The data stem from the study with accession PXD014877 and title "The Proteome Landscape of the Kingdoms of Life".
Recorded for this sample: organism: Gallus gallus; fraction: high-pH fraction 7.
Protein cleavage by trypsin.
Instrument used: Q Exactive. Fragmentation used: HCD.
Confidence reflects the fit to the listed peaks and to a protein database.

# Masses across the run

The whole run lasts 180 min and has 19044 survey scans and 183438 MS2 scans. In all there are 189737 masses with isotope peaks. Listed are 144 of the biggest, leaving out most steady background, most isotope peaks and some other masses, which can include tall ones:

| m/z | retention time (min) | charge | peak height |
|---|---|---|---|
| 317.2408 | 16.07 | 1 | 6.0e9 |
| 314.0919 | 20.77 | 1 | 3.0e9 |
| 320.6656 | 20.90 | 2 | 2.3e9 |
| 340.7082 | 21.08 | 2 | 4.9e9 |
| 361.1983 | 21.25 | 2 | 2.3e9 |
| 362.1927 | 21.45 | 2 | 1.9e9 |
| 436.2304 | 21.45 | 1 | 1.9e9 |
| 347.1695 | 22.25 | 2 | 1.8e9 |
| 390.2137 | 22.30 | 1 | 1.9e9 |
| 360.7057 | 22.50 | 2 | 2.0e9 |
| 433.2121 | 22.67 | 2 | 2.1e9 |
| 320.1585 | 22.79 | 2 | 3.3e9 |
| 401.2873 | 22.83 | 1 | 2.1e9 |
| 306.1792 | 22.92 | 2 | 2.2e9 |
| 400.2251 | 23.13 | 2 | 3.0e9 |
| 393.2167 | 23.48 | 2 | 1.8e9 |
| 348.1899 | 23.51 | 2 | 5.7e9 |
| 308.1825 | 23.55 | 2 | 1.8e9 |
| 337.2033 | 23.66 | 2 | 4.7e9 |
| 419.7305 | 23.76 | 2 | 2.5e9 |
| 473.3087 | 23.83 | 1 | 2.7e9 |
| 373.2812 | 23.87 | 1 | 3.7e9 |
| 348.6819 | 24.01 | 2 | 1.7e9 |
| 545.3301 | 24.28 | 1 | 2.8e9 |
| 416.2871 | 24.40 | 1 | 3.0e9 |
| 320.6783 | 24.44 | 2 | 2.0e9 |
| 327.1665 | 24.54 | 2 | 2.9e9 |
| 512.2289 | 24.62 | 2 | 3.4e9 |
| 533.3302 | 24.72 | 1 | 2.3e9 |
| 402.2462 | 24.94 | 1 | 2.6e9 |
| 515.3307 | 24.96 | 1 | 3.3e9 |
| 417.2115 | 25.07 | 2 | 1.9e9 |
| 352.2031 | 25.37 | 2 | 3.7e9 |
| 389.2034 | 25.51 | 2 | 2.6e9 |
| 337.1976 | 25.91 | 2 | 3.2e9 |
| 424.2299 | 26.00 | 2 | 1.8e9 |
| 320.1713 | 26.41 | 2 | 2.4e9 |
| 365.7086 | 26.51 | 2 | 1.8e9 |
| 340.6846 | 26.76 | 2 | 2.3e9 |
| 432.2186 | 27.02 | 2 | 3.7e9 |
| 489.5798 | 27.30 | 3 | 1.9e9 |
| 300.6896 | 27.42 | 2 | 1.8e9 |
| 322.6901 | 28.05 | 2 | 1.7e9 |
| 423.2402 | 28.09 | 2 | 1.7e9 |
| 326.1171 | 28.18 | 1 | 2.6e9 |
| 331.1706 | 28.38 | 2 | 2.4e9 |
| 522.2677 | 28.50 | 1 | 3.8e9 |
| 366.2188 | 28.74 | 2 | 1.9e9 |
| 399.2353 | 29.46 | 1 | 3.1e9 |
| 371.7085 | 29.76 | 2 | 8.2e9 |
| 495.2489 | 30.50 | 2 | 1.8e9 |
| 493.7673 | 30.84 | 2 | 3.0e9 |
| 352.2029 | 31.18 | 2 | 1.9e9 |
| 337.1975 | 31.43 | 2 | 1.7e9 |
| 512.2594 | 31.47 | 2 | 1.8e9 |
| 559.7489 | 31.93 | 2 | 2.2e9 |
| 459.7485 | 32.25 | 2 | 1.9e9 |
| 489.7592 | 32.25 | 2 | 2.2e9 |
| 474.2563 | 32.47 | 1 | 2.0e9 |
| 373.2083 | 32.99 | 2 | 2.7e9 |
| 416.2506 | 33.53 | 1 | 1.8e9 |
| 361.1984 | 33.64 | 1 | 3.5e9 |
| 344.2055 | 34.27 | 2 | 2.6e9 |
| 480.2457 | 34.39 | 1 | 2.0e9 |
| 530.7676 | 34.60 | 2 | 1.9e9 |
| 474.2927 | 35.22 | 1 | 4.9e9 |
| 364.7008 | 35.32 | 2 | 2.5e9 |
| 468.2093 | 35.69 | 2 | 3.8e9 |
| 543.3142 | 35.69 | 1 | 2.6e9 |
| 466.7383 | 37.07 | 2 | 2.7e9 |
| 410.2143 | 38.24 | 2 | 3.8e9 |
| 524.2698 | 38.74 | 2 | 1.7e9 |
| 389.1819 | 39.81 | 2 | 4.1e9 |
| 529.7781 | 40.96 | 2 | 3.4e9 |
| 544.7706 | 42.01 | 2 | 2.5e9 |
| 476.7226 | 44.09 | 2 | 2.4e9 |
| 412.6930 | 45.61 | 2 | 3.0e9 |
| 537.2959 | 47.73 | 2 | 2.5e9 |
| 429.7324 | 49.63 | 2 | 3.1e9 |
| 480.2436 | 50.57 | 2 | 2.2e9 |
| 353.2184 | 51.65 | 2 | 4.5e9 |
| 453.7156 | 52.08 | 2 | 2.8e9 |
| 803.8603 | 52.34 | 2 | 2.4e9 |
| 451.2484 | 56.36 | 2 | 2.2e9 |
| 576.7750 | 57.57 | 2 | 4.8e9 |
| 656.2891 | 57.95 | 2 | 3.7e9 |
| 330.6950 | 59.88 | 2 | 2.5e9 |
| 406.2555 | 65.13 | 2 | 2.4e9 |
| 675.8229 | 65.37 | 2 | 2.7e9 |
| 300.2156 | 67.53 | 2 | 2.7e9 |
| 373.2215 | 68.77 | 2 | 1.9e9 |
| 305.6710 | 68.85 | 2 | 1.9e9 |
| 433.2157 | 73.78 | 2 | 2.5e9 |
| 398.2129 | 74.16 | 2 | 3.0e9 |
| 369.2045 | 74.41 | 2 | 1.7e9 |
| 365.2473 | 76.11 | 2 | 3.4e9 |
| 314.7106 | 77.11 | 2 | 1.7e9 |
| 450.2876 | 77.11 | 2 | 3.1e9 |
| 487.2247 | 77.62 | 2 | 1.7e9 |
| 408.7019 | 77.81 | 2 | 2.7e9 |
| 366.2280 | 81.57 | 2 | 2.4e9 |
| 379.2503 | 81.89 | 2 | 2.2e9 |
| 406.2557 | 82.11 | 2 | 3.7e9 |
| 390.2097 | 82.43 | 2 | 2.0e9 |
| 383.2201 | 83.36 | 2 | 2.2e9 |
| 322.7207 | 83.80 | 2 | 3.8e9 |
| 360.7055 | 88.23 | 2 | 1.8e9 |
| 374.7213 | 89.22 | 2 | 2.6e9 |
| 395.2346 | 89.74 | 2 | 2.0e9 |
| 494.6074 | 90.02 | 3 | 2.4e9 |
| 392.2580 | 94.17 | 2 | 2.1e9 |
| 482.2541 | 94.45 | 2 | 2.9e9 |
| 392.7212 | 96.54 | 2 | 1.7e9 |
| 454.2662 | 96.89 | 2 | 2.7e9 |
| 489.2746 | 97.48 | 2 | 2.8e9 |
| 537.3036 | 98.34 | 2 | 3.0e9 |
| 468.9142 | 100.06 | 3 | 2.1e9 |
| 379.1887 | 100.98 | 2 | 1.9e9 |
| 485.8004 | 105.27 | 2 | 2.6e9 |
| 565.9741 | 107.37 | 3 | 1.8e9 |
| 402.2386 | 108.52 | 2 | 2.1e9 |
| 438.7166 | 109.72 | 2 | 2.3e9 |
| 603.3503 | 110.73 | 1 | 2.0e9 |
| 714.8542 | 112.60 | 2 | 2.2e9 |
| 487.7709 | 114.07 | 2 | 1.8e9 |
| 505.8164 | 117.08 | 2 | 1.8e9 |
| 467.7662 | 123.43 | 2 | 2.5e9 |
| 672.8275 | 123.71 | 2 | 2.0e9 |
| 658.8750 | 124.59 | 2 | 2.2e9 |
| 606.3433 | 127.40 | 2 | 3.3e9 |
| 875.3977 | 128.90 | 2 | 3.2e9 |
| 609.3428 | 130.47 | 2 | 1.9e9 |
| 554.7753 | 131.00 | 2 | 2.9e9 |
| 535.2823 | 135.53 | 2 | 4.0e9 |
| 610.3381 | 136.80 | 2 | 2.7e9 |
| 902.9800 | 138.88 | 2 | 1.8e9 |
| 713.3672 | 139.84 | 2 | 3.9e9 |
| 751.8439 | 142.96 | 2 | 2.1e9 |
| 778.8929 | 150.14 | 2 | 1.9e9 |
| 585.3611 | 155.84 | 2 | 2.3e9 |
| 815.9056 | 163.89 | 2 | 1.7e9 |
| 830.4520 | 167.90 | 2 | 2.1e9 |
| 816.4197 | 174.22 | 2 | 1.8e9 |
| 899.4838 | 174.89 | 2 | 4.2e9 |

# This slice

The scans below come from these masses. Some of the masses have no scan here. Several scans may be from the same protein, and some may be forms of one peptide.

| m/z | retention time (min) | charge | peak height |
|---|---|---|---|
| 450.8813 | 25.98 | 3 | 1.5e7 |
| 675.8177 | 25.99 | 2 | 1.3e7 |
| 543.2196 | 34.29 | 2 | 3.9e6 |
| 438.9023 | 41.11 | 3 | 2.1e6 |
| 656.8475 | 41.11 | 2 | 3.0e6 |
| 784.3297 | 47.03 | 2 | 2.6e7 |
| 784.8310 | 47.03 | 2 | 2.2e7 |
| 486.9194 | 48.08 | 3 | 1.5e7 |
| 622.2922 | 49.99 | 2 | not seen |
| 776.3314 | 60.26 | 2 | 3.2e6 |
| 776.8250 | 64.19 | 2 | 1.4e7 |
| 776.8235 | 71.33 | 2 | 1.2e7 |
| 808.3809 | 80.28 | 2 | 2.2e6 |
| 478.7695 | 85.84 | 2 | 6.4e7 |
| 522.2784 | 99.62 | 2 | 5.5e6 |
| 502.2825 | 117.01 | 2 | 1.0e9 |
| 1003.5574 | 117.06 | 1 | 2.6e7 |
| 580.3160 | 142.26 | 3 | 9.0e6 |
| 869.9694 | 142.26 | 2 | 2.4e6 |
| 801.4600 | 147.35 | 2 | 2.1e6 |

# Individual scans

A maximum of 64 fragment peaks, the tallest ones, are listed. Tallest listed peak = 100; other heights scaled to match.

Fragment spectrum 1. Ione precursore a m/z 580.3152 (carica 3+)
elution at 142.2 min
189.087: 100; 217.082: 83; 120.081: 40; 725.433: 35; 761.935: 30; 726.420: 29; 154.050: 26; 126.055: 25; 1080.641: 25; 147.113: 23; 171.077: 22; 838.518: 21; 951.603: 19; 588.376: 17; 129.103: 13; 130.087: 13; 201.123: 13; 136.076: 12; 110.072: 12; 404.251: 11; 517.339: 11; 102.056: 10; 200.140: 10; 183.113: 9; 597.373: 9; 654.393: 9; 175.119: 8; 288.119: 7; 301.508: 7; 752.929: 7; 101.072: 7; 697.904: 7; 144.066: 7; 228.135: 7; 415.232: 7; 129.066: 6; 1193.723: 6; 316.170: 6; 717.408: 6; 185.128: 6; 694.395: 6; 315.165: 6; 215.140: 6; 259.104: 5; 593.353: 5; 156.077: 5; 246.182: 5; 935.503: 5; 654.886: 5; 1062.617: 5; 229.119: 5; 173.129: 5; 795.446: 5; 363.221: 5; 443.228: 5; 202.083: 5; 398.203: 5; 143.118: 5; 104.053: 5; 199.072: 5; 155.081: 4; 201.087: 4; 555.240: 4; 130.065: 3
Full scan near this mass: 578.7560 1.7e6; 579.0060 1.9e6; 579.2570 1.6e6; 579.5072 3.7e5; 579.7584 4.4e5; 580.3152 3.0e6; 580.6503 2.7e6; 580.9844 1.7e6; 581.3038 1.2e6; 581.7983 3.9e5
Top candidate: SEAGSNLELLHALGTVK
Certainty: 99%
Source protein: Hermansky-Pudlak syndrome 1 protein homolog (RCJMB04_25f7, Q5ZIL0)
Interpreted peaks:
* 147.11 = y1+
* 246.18 = y2+
* 404.25 = y4+
* 517.34 = y5+
* 588.38 = y6+
* 725.43 = y7+
* 363.22 = y7++
* 838.52 = y8+
* 951.60 = y9+
* 1080.64 = y10+
* 1193.72 = y11+
* 597.37 = y11++
* 654.39 = y12++
* 697.90 = y13++
* 726.42 = y14++
* 761.94 = y15++
* 217.08 = b2+
* 288.12 = b3+
* 129.10 = y1-H2O+
* 130.09 = y1-NH3+
* 1062.62 = y10-H2O+
* 717.41 = y14-H2O++
* 752.93 = y15-H2O++
* 199.07 = b2-H2O+
* 189.09 = a2+
* 101.07 = int. AG-CO
* 129.07 = int. AG
* 173.13 = int. TV-CO
* 183.11 = int. TV-H2O
* 185.13 = int. AL
* 200.14 = int. NL-CO
* 201.09 = int. EA
* 201.12 = int. TV
* 202.08 = int. SN
* 228.14 = int. NL
* 259.10 = int. GSN
* 315.17 = int. SNL
* 102.06 = imm. E
* 110.07 = imm. H

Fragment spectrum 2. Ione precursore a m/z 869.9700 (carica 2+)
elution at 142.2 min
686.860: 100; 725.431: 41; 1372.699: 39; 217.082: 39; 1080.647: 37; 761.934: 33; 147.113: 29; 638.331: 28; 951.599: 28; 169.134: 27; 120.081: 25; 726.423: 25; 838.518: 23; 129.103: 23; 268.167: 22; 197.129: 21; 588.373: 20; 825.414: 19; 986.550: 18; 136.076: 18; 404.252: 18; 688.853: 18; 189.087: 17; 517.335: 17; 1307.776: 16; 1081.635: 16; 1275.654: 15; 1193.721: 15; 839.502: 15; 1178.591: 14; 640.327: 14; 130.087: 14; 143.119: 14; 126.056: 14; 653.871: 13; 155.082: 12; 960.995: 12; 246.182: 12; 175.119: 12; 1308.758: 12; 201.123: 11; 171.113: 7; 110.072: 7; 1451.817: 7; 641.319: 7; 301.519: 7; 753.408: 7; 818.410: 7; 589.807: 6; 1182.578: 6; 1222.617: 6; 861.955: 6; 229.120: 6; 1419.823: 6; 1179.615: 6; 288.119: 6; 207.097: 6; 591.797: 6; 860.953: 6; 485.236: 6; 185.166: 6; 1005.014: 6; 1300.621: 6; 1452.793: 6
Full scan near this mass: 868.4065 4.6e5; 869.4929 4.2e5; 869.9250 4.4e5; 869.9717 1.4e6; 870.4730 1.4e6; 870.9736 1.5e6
Same neutral mass as scan 1, in a different charge state and at about the same time. Shared peaks include scan 1's y6+, y7+, y8+, y9+, y10+, y11+, y14++ and y15++.
Top candidate: SEAGSNLELLHALGTVK
Certainty: 99%
Source protein: Hermansky-Pudlak syndrome 1 protein homolog (RCJMB04_25f7, Q5ZIL0)
Interpreted peaks:
* 147.11 = y1+
* 246.18 = y2+
* 404.25 = y4+
* 517.34 = y5+
* 588.37 = y6+
* 725.43 = y7+
* 838.52 = y8+
* 951.60 = y9+
* 1080.65 = y10+
* 1193.72 = y11+
* 1307.78 = y12+
* 1451.82 = y14+
* 726.42 = y14++
* 761.93 = y15++
* 217.08 = b2+
* 288.12 = b3+
* 1222.62 = b12+
* 129.10 = y1-H2O+
* 130.09 = y1-NH3+
* 189.09 = a2+
* 860.95 = p-H2O++
* 110.07 = imm. H

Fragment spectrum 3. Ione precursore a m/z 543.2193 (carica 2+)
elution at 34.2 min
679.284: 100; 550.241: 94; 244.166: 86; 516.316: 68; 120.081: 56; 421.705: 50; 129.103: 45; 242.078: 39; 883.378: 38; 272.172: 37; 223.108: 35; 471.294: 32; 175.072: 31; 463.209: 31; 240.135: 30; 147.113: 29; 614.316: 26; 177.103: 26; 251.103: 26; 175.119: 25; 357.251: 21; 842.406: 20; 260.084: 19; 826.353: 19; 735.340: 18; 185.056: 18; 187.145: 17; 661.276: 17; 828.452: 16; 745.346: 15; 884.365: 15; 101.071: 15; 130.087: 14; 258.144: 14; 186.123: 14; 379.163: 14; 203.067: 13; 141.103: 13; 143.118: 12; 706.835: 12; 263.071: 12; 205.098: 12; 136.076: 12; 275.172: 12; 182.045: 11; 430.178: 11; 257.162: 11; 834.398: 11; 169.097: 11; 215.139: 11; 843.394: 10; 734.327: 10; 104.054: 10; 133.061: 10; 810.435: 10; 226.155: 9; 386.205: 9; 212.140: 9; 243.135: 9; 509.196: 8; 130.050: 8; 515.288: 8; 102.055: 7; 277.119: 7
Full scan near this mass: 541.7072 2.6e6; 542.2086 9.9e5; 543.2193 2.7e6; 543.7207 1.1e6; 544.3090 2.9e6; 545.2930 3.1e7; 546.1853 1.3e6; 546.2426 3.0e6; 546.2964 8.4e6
Top candidate: DSGFESGAC[Carbamidomethyl]R
Certainty: 99%
Source protein: COX19, cytochrome c oxidase assembly factor (COX19, A0A8V0ZMV8)
Interpreted peaks:
* 175.12 = y1+
* 463.21 = y4+
* 550.24 = y5+
* 679.28 = y6+
* 826.35 = y7+
* 883.38 = y8+
* 203.07 = b2+
* 661.28 = y6-H2O+
* 185.06 = b2-H2O+
* 242.08 = b3-H2O+
* 175.07 = a2+
* 102.06 = imm. E
* 120.08 = imm. F

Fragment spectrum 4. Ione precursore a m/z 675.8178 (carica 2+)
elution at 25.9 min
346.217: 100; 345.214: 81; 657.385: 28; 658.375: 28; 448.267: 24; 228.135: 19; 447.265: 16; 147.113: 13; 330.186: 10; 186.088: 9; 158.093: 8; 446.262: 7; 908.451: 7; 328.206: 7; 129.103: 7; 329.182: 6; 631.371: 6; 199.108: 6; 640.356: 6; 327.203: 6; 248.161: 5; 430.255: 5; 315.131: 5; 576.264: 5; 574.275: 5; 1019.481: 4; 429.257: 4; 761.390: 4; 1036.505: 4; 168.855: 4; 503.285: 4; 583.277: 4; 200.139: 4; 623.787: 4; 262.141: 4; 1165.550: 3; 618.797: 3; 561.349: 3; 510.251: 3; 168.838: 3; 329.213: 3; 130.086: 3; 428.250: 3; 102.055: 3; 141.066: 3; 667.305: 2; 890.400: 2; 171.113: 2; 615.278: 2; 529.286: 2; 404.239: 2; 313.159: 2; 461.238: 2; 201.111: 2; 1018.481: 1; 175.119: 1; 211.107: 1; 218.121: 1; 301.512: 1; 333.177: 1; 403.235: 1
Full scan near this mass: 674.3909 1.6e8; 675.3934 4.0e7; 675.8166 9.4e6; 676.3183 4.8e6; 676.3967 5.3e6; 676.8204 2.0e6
Top candidate: NAEQFK[Carbamidomethyl]DQADK
Certainty: 75%
Source protein: Myosin-9 (MYH9, P14105), if the peptide is right
Interpreted peaks:
* 147.11 = y1+
* 262.14 = y2+
* 333.18 = y3+
* 461.24 = y4+
* 576.26 = y5+
* 908.45 = y7+
* 1036.51 = y8+
* 1165.55 = y9+
* 583.28 = y9++
* 618.80 = y10++
* 186.09 = b2+
* 315.13 = b3+
* 890.40 = b7+
* 129.10 = y1-H2O+
* 130.09 = y1-NH3+
* 1019.48 = y8-NH3+
* 574.28 = y9-H2O++
* 158.09 = a2+
* 667.31 = p-NH3++
* 102.06 = imm. E

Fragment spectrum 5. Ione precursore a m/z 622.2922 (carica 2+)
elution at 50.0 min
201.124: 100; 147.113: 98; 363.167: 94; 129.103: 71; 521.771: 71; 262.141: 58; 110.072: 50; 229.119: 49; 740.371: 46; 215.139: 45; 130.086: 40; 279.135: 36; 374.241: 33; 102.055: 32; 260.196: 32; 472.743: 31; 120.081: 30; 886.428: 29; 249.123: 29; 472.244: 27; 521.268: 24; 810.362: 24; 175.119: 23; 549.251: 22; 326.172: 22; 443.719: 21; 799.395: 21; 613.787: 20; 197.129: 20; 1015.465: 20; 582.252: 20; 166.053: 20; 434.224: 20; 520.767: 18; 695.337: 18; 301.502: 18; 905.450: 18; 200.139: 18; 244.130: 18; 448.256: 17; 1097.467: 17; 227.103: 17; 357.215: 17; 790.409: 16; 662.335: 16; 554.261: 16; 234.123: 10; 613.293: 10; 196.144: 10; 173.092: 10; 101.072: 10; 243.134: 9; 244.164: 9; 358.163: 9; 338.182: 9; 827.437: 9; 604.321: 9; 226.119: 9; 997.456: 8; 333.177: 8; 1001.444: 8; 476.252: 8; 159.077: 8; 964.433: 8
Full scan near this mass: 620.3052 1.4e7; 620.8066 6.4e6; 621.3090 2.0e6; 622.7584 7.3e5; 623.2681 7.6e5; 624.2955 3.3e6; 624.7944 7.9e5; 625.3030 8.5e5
Top candidate: DLESHIDTAN[Deamidated]K
Certainty: 99%
Source protein: Myosin-9 (MYH9, P14105)
Interpreted peaks:
* 147.11 = y1+
* 262.14 = y2+
* 333.18 = y3+
* 434.22 = y4+
* 549.25 = y5+
* 662.34 = y6+
* 799.40 = y7+
* 886.43 = y8+
* 443.72 = y8++
* 1015.47 = y9+
* 229.12 = b2+
* 358.16 = b3+
* 582.25 = b5+
* 695.34 = b6+
* 810.36 = b7+
* 1097.47 = b10+
* 129.10 = y1-H2O+
* 130.09 = y1-NH3+
* 244.13 = y2-H2O+
* 997.46 = y9-H2O+
* 964.43 = b9-H2O+
* 201.12 = a2+
* 554.26 = a5+
* 613.29 = p-H2O++
* 613.79 = p-NH3++
* 173.09 = int. TA
* 215.14 = int. LE-CO
* 243.13 = int. LE
* 338.18 = int. SHI
* 102.06 = imm. E
* 110.07 = imm. H

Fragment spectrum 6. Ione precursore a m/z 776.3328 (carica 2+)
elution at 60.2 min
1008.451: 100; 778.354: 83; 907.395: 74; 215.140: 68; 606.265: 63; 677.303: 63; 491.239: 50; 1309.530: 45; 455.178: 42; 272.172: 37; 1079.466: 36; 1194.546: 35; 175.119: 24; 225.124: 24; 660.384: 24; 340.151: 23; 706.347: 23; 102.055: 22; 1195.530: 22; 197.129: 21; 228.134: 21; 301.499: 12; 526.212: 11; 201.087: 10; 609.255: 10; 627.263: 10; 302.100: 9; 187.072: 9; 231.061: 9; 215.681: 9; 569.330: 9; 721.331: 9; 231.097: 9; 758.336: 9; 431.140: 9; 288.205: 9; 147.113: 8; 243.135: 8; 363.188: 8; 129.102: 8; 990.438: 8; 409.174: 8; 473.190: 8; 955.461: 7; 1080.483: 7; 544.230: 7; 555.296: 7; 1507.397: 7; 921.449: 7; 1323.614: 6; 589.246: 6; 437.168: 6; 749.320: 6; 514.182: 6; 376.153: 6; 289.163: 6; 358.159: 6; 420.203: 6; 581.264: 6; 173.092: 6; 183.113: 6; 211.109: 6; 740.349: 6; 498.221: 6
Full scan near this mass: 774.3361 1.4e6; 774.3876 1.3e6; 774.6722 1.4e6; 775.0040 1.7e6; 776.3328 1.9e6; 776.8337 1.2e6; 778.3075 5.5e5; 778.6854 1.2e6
Top candidate: ELDDATETADAMNR
Certainty: 99%
Source protein: Myosin-9 (MYH9, P14105)
Interpreted peaks:
* 175.12 = y1+
* 289.16 = y2+
* 420.20 = y3+
* 491.24 = y4+
* 606.27 = y5+
* 677.30 = y6+
* 778.35 = y7+
* 907.40 = y8+
* 1008.45 = y9+
* 1079.47 = y10+
* 1309.53 = y12+
* 243.14 = b2+
* 358.16 = b3+
* 473.19 = b4+
* 544.23 = b5+
* 589.25 = y5-NH3+
* 990.44 = y9-H2O+
* 225.12 = b2-H2O+
* 340.15 = b3-H2O+
* 455.18 = b4-H2O+
* 526.21 = b5-H2O+
* 627.26 = b6-H2O+
* 102.06 = a1+
* 215.14 = a2+
* 173.09 = int. AT
* 187.07 = int. DA
* 231.06 = int. DD
* 231.10 = int. TE
* 302.10 = int. DDA

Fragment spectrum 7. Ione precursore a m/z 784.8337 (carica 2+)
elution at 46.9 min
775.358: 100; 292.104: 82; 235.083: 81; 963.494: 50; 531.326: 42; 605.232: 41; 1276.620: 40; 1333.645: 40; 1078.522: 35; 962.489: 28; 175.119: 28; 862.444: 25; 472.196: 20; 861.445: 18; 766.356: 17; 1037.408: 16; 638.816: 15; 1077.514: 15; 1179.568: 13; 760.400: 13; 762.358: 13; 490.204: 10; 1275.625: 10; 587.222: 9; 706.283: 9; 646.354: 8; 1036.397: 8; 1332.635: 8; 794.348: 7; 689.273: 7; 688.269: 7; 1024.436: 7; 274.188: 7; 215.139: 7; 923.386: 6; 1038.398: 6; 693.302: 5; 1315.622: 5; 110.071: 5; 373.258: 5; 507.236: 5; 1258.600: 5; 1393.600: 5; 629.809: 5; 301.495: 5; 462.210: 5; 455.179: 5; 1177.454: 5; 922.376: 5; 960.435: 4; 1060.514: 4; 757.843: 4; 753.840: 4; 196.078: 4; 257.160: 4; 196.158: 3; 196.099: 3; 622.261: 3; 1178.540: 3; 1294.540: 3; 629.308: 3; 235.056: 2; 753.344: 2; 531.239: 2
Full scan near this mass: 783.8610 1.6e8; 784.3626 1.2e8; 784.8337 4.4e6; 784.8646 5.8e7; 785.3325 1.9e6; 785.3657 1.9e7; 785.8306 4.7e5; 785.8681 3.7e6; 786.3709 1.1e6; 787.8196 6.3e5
Top candidate: ELDDATETADAM[Oxidation]NR via the M+1 peak
Certainty: 85%
Source protein: Myosin-9 (MYH9, P14105)
Interpreted peaks:
* 175.12 = y1+
* 507.24 = y4+
* 622.26 = y5+
* 693.30 = y6+
* 794.35 = y7+
* 923.39 = y8+
* 1024.44 = y9+
* 490.20 = y4-NH3+
* 605.23 = y5-NH3+
* 960.44 = y9-CH4SO+
* 455.18 = b4-H2O+
* 215.14 = a2+

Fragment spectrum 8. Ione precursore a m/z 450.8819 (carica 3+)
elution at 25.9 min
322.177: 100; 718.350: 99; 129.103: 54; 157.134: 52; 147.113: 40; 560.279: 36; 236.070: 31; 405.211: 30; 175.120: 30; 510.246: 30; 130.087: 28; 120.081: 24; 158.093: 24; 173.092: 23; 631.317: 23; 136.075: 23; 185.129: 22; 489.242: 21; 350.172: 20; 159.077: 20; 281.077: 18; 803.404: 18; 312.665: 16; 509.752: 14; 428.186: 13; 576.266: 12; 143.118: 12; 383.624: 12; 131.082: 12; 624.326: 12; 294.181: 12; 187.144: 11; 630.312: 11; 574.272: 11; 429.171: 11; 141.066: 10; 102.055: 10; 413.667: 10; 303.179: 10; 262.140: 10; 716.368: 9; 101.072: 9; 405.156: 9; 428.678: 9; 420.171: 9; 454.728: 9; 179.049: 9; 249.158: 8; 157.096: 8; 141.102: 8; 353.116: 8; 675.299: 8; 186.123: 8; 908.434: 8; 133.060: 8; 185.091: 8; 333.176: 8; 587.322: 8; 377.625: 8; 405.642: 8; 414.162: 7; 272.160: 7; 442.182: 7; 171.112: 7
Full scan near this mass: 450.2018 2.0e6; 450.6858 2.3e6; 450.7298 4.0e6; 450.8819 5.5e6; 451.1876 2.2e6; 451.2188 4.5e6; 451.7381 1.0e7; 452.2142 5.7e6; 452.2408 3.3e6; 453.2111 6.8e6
Top candidate: NAEQFK[Carbamidomethyl]DQADK
Certainty: 70%
Source protein: Myosin-9 (MYH9, P14105), if the peptide is right
Interpreted peaks:
* 147.11 = y1+
* 262.14 = y2+
* 333.18 = y3+
* 576.27 = y5+
* 454.73 = y7++
* 129.10 = y1-H2O+
* 130.09 = y1-NH3+
* 509.75 = y8-H2O++
* 510.25 = y8-NH3++
* 574.27 = y9-H2O++
* 158.09 = a2+
* 101.07 = imm. Q
* 102.06 = imm. E
* 120.08 = imm. F

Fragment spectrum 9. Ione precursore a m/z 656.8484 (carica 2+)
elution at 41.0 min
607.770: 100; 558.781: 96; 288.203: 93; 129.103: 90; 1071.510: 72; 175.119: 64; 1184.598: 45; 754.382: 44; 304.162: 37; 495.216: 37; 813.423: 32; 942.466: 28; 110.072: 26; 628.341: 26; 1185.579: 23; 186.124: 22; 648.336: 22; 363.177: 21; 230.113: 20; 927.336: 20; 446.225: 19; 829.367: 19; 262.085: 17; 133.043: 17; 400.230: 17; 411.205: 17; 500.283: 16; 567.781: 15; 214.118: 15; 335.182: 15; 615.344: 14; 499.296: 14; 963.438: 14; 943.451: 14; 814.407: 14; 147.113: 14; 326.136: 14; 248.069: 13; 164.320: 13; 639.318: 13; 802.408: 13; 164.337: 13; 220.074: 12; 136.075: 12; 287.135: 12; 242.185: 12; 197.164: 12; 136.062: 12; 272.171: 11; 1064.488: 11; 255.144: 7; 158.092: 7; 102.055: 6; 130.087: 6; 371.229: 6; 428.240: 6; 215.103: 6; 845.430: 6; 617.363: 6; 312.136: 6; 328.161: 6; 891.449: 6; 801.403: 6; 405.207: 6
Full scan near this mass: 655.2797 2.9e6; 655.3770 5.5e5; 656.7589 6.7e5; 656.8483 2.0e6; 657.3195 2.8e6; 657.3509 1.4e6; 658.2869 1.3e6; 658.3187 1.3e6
Top candidate: KLEEGQEVGAPR
Certainty: 99%
Source protein: Hermansky-Pudlak syndrome 1 protein homolog (RCJMB04_25f7, Q5ZIL0)
Interpreted peaks:
* 175.12 = y1+
* 272.17 = y2+
* 400.23 = y4+
* 499.30 = y5+
* 628.34 = y6+
* 813.42 = y8+
* 942.47 = y9+
* 1071.51 = y10+
* 1184.60 = y11+
* 242.19 = b2+
* 371.23 = b3+
* 158.09 = y1-NH3+
* 255.14 = y2-NH3+
* 648.34 = p-NH3++
* 102.06 = imm. E

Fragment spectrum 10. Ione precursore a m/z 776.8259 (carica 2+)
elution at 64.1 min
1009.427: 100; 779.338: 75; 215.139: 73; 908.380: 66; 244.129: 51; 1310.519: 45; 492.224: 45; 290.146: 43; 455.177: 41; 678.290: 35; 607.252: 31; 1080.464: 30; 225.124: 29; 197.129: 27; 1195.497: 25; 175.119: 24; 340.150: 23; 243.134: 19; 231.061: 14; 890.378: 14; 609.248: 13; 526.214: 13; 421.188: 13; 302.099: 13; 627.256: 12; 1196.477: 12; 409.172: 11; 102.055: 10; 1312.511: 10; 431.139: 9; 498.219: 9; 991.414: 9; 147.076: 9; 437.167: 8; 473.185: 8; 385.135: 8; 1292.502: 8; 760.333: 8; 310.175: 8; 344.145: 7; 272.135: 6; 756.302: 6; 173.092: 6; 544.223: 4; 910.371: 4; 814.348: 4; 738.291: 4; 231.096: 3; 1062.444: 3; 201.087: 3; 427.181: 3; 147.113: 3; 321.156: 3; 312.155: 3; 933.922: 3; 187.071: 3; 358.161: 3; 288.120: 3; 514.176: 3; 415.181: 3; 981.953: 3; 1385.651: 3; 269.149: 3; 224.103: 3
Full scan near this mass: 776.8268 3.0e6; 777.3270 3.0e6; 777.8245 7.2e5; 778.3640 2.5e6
Against scan 6, the neutral mass is about 0.99 Da heavier. Shared peaks include that scan's b2+, b3+, b4+, b5+ and y1+. Moved by the same mass: that scan's y2+ to 290.15, y3+ to 421.19, y4+ to 492.22, y5+ to 607.25, y6+ to 678.29.
Top candidate: ELDDATETADAMN[Deamidated]R
Certainty: 99%
Source protein: Myosin-9 (MYH9, P14105)
Interpreted peaks:
* 175.12 = y1+
* 290.15 = y2+
* 421.19 = y3+
* 492.22 = y4+
* 607.25 = y5+
* 678.29 = y6+
* 779.34 = y7+
* 908.38 = y8+
* 1009.43 = y9+
* 1080.46 = y10+
* 1195.50 = y11+
* 1310.52 = y12+
* 243.13 = b2+
* 358.16 = b3+
* 473.19 = b4+
* 544.22 = b5+
* 272.14 = y2-H2O+
* 991.41 = y9-H2O+
* 1062.44 = y10-H2O+
* 1292.50 = y12-H2O+
* 225.12 = b2-H2O+
* 340.15 = b3-H2O+
* 455.18 = b4-H2O+
* 526.21 = b5-H2O+
* 756.30 = b7-H2O+
* 102.06 = a1+
* 215.14 = a2+
* 173.09 = int. AT
* 187.07 = int. DA
* 231.06 = int. DD
* 231.10 = int. TE
* 288.12 = int. DAT
* 302.10 = int. DDA
* 344.15 = int. LDD
* 415.18 = int. LDDA

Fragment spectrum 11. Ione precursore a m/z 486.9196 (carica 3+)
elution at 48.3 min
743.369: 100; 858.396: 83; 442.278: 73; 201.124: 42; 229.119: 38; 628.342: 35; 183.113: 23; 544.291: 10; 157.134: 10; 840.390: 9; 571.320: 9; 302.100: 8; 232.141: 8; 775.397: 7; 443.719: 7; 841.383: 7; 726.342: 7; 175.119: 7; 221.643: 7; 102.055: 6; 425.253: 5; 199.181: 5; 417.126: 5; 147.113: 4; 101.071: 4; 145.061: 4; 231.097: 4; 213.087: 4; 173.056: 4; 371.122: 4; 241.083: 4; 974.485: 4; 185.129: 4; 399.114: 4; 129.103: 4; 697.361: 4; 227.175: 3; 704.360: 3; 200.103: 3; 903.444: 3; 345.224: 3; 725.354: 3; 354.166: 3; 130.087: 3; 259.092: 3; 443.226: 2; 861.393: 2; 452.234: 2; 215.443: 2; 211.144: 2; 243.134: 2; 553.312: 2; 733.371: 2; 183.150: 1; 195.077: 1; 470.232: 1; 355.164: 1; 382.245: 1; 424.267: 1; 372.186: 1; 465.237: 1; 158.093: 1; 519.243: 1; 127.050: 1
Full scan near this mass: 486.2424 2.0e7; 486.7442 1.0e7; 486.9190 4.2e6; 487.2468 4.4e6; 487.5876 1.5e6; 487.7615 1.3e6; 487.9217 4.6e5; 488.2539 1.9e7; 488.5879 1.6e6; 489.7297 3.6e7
Top candidate: EEILAQAK[Carbamidomethyl]ENEK
Certainty: 40%
Could also be: SILHYTDGEIPGR via the M+1 peak 30%
Source protein: Myosin-9 (MYH9, P14105), if the peptide is right
Interpreted peaks, taking the likeliest candidate:
* 147.11 = y1+
* 519.24 = y4+
* 704.36 = y5+
* 775.40 = y6+
* 903.44 = y7+
* 452.23 = y7++
* 974.49 = y8+
* 544.29 = y9++
* 259.09 = b2+
* 129.10 = y1-H2O+
* 130.09 = y1-NH3+
* 372.19 = y3-H2O+
* 443.23 = y7-H2O++
* 443.72 = y7-NH3++
* 241.08 = b2-H2O+
* 354.17 = b3-H2O+
* 102.06 = a1+
* 231.10 = a2+
* 101.07 = imm. Q

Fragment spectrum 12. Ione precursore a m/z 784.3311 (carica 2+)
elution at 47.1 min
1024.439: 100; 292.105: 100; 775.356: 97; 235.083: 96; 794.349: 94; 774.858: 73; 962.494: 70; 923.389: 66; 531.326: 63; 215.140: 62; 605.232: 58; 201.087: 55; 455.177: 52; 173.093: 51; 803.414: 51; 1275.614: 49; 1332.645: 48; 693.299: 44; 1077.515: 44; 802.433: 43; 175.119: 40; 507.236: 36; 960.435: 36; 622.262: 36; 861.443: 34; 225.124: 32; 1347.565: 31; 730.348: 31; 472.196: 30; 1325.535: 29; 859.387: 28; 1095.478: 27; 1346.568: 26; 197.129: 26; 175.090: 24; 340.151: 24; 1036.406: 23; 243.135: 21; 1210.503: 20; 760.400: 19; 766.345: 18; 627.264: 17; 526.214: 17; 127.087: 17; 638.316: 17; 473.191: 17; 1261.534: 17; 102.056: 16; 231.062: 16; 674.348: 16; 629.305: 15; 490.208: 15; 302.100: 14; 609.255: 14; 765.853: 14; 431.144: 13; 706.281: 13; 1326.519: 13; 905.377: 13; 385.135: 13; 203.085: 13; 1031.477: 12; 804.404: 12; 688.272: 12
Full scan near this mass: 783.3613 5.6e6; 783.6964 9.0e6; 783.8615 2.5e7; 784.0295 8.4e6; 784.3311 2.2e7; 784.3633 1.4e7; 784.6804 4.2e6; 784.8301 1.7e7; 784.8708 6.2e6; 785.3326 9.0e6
Against scan 6, this peptide measures about 16.00 Da heavier. The peaks in common include that scan's b2+, b4+ and y1+. Moved by the same mass: scan 6's y4+ to 507.24, y5+ to 622.26, y6+ to 693.30, y7+ to 794.35, y8+ to 923.39.
Top candidate: ELDDATETADAM[Oxidation]NR
Certainty: 99%
Source protein: Myosin-9 (MYH9, P14105)
Interpreted peaks:
* 175.12 = y1+
* 507.24 = y4+
* 622.26 = y5+
* 693.30 = y6+
* 794.35 = y7+
* 923.39 = y8+
* 1024.44 = y9+
* 1095.48 = y10+
* 1210.50 = y11+
* 1325.54 = y12+
* 243.14 = b2+
* 473.19 = b4+
* 490.21 = y4-NH3+
* 605.23 = y5-NH3+
* 629.31 = y6-CH4SO+
* 730.35 = y7-CH4SO+
* 859.39 = y8-CH4SO+
* 905.38 = y8-H2O+
* 960.44 = y9-CH4SO+
* 1031.48 = y10-CH4SO+
* 1261.53 = y12-CH4SO+
* 225.12 = b2-H2O+
* 340.15 = b3-H2O+
* 455.18 = b4-H2O+
* 526.21 = b5-H2O+
* 627.26 = b6-H2O+
* 102.06 = a1+
* 215.14 = a2+
* 302.10 = int. DDA

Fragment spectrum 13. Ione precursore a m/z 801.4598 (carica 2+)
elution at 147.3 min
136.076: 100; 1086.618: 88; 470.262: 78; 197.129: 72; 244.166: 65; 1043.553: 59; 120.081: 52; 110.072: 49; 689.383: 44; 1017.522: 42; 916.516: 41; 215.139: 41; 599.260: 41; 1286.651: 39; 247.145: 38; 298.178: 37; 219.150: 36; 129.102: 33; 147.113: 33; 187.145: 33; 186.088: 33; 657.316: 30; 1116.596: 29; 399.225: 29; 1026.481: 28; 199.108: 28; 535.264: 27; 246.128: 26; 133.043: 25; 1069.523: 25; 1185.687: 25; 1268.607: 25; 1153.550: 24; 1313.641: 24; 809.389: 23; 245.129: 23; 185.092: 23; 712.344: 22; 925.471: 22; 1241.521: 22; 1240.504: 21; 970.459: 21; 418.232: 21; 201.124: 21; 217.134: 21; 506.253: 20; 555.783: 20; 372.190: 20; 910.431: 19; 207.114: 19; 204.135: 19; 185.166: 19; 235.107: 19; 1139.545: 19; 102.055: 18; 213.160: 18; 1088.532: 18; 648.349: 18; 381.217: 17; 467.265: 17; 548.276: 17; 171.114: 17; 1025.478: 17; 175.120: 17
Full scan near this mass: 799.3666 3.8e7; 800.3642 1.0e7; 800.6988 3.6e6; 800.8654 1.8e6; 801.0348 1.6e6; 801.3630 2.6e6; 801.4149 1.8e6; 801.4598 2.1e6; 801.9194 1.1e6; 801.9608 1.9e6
Top candidate: ITTTVGLNIGTIDVGK
Certainty: 99%
Source protein: ADP-ribosylation factor-related protein 1 (ARFRP1, A0A8V1A129)
Interpreted peaks:
* 147.11 = y1+
* 204.14 = y2+
* 418.23 = y4+
* 689.38 = y7+
* 916.52 = y9+
* 1086.62 = y11+
* 1185.69 = y12+
* 215.14 = b2+
* 129.10 = y1-H2O+
* 197.13 = b2-H2O+
* 298.18 = b3-H2O+
* 399.23 = b4-H2O+
* 187.15 = a2+

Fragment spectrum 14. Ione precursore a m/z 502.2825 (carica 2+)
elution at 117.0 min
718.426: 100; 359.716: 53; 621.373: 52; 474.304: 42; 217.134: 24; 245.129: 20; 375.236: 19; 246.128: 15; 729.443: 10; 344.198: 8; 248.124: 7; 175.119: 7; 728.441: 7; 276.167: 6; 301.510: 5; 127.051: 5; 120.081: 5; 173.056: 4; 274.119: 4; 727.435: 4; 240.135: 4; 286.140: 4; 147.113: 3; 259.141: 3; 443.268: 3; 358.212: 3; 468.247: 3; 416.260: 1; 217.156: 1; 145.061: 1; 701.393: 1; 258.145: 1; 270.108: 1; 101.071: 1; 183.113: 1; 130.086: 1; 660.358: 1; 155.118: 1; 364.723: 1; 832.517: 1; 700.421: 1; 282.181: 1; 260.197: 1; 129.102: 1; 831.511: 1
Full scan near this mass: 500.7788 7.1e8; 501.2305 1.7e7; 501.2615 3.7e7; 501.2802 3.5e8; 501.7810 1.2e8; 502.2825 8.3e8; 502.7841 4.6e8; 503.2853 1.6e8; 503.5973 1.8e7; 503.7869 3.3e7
Top candidate: GDLPFVVTR
Certainty: 99%
Source protein: Myosin-9 (MYH9, P14105)
Interpreted peaks:
* 175.12 = y1+
* 276.17 = y2+
* 375.24 = y3+
* 474.30 = y4+
* 621.37 = y5+
* 718.43 = y6+
* 359.72 = y6++
* 831.51 = y7+
* 416.26 = y7++
* 173.06 = b2+
* 286.14 = b3+
* 259.14 = y2-NH3+
* 358.21 = y3-NH3+
* 700.42 = y6-H2O+
* 701.39 = y6-NH3+
* 145.06 = a2+
* 258.15 = a3+
* 217.13 = int. PF-CO
* 245.13 = int. PF
* 344.20 = int. PFV
* 443.27 = int. PFVV
* 120.08 = imm. F

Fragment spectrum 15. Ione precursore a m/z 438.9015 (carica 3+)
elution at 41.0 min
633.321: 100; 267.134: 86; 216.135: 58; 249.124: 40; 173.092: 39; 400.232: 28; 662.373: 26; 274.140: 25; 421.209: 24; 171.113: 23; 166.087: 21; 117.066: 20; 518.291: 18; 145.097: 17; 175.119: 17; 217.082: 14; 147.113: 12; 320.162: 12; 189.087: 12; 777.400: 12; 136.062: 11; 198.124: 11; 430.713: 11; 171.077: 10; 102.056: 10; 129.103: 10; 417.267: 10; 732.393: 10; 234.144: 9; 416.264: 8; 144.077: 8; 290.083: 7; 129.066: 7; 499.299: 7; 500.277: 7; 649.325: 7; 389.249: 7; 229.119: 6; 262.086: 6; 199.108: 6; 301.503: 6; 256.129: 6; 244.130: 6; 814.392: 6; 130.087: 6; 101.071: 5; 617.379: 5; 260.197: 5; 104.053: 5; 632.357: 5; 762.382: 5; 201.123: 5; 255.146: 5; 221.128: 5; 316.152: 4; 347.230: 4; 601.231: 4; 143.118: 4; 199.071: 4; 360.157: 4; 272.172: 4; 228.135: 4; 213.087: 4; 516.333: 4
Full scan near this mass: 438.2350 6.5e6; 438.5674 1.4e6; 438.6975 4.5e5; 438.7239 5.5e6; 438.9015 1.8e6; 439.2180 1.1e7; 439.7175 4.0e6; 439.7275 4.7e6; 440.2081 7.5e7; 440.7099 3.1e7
Top candidate: KLEEGQEVGAPR via the M+2 peak
Certainty: 80%
Source protein: Hermansky-Pudlak syndrome 1 protein homolog (RCJMB04_25f7, Q5ZIL0), if the peptide is right
Interpreted peaks:
* 175.12 = y1+
* 272.17 = y2+
* 400.23 = y4+
* 499.30 = y5+
* 500.28 = b4+
* 814.39 = b7+
* 255.15 = y2-NH3+
* 101.07 = imm. Q
* 102.06 = imm. E

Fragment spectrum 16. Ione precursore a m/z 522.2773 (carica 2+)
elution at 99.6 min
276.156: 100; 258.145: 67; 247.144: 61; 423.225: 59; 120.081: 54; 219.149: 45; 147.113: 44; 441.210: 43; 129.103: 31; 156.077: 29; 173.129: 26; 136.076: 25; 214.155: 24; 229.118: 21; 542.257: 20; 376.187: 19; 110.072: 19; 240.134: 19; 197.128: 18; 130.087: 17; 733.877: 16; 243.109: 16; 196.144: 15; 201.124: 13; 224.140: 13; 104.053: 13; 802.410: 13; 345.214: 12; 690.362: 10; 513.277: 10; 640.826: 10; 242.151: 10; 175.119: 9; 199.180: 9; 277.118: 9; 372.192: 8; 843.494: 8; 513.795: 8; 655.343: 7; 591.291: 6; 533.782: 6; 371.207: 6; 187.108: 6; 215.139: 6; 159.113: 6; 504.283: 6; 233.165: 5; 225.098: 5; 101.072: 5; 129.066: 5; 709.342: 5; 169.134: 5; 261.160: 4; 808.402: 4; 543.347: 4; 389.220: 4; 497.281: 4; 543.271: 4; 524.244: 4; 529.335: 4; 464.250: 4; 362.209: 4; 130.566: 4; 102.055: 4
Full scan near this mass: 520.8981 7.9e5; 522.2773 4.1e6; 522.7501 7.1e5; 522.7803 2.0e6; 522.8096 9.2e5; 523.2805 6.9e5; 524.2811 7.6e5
Top candidate: QLFLTPTSH
Certainty: 99%
Source protein: Hermansky-Pudlak syndrome 1 protein homolog (RCJMB04_25f7, Q5ZIL0)
Interpreted peaks:
* 156.08 = y1+
* 243.11 = y2+
* 441.21 = y4+
* 542.26 = y5+
* 655.34 = y6+
* 802.41 = y7+
* 242.15 = b2+
* 389.22 = b3+
* 225.10 = y2-H2O+
* 524.24 = y5-H2O+
* 224.14 = b2-H2O+
* 371.21 = b3-H2O+
* 372.19 = b3-NH3+
* 101.07 = a1+
* 214.16 = a2+
* 513.28 = p-H2O++
* 362.21 = int. FLT
* 110.07 = imm. H
* 120.08 = imm. F

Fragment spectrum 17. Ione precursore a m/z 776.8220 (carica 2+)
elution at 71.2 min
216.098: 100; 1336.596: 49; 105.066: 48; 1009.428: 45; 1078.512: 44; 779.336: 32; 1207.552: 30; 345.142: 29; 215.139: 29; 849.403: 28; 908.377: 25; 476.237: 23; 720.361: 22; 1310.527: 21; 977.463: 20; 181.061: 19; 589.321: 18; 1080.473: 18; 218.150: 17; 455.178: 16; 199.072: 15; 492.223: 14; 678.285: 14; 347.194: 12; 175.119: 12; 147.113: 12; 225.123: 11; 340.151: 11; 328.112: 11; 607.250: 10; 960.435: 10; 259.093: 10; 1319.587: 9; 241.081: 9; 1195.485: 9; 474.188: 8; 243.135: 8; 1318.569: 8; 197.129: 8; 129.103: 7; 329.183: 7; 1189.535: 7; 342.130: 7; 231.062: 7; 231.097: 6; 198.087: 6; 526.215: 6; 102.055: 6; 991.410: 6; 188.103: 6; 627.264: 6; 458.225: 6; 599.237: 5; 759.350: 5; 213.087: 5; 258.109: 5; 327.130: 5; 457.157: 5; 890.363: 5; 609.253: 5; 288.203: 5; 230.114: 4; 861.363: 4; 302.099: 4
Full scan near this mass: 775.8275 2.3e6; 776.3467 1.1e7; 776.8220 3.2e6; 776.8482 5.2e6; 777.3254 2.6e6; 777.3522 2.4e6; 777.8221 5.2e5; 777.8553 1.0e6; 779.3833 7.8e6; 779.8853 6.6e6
Same precursor as scan 10, but 7 min later. The peaks in common include scan 10's y5+, y6+, y7+, y8+, y9+, y10+, y11+ and y12+.
Top candidate: ELDDATETADAMN[Deamidated]R
Certainty: 90%
Source protein: Myosin-9 (MYH9, P14105)
Interpreted peaks:
* 175.12 = y1+
* 492.22 = y4+
* 607.25 = y5+
* 678.29 = y6+
* 779.34 = y7+
* 908.38 = y8+
* 1009.43 = y9+
* 1080.47 = y10+
* 1195.49 = y11+
* 1310.53 = y12+
* 243.14 = b2+
* 890.36 = y8-H2O+
* 991.41 = y9-H2O+
* 225.12 = b2-H2O+
* 340.15 = b3-H2O+
* 455.18 = b4-H2O+
* 526.22 = b5-H2O+
* 627.26 = b6-H2O+
* 102.06 = a1+
* 215.14 = a2+
* 258.11 = int. ADA
* 302.10 = int. DDA

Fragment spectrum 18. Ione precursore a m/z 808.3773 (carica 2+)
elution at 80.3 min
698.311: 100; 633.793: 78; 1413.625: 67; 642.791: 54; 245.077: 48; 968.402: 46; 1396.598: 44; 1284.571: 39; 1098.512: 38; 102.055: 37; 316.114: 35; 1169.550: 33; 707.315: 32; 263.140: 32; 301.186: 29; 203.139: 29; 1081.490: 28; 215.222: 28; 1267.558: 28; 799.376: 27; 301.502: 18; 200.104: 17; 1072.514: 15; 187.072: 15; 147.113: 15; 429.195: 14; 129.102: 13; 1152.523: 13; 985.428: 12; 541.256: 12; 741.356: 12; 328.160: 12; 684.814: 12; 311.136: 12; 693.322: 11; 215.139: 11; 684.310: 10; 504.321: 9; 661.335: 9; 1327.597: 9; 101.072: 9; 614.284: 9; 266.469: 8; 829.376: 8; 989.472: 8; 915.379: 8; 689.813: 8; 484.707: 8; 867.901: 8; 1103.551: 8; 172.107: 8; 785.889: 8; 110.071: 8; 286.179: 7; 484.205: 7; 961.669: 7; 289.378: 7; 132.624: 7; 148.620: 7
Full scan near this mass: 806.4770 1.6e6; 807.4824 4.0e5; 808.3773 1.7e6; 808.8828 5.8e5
Top candidate: QAQQERDELADEIA
Certainty: 99%
Source protein: Myosin-9 (MYH9, P14105)
Interpreted peaks:
* 203.14 = y2+
* 200.10 = b2+
* 328.16 = b3+
* 741.36 = b6+
* 985.43 = b8+
* 1098.51 = b9+
* 1169.55 = b10+
* 1284.57 = b11+
* 642.79 = b11++
* 1413.63 = b12+
* 707.32 = b12++
* 429.20 = y4-H2O+
* 311.14 = b3-NH3+
* 968.40 = b8-NH3+
* 484.71 = b8-NH3++
* 1081.49 = b9-NH3+
* 541.26 = b9-NH3++
* 1152.52 = b10-NH3+
* 1267.56 = b11-NH3+
* 633.79 = b11-H2O++
* 1396.60 = b12-NH3+
* 698.31 = b12-H2O++
* 101.07 = a1+
* 172.11 = a2+
* 799.38 = p-H2O++
* 187.07 = int. AD
* 245.08 = int. DE
* 316.11 = int. ADE
* 102.06 = imm. E

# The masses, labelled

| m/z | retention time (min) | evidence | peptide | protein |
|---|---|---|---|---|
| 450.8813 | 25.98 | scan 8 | NAEQFK[Carbamidomethyl]DQADK (uncertain) | MYH9, if the peptide is right |
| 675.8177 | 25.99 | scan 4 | NAEQFK[Carbamidomethyl]DQADK (uncertain) | MYH9, if the peptide is right |
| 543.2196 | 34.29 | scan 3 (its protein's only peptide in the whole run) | DSGFESGAC[Carbamidomethyl]R | COX19 (rests on one peptide) |
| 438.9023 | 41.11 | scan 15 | KLEEGQEVGAPR via the M+2 peak (uncertain) | Hermansky-Pudlak syndrome 1 protein homolog (Q5ZIL0), if the peptide is right |
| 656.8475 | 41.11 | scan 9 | KLEEGQEVGAPR | Hermansky-Pudlak syndrome 1 protein homolog (Q5ZIL0) |
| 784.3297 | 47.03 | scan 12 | ELDDATETADAM[Oxidation]NR | MYH9 |
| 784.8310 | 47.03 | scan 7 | ELDDATETADAM[Oxidation]NR via the M+1 peak | MYH9 |
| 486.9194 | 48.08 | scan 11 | EEILAQAK[Carbamidomethyl]ENEK (only a guess) | MYH9, if the peptide is right |
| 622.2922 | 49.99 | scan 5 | DLESHIDTAN[Deamidated]K | MYH9 |
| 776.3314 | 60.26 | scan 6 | ELDDATETADAMNR | MYH9 |
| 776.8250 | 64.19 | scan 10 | ELDDATETADAMN[Deamidated]R | MYH9 |
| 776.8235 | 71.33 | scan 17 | ELDDATETADAMN[Deamidated]R | MYH9 |
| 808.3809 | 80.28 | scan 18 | QAQQERDELADEIA | MYH9 |
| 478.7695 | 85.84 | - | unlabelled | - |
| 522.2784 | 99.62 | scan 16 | QLFLTPTSH | Hermansky-Pudlak syndrome 1 protein homolog (Q5ZIL0) |
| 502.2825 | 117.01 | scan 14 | GDLPFVVTR | MYH9 |
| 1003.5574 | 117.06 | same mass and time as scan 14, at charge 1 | GDLPFVVTR | MYH9 |
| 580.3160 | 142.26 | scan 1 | SEAGSNLELLHALGTVK | Hermansky-Pudlak syndrome 1 protein homolog (Q5ZIL0) |
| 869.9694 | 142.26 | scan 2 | SEAGSNLELLHALGTVK | Hermansky-Pudlak syndrome 1 protein homolog (Q5ZIL0) |
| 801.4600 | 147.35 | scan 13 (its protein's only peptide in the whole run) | ITTTVGLNIGTIDVGK | ARFRP1 (rests on one peptide) |

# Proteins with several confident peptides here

- Scans 1, 2, 9 and 16: 3 peptides of Hermansky-Pudlak syndrome 1 protein homolog (RCJMB04_25f7, Q5ZIL0). These scans cover residues 413-424, 465-481 and 490-498 of its 702 residues. Scan 15 may belong here too.
- Scans 5, 6, 7, 10, 12, 14, 17 and 18: 4 peptides of Myosin-9 (MYH9, P14105). These scans cover residues 1621-1631, 1698-1711, 1898-1911 and 1923-1931 of its 1959 residues. Scans 4, 8 and 11 may belong here too.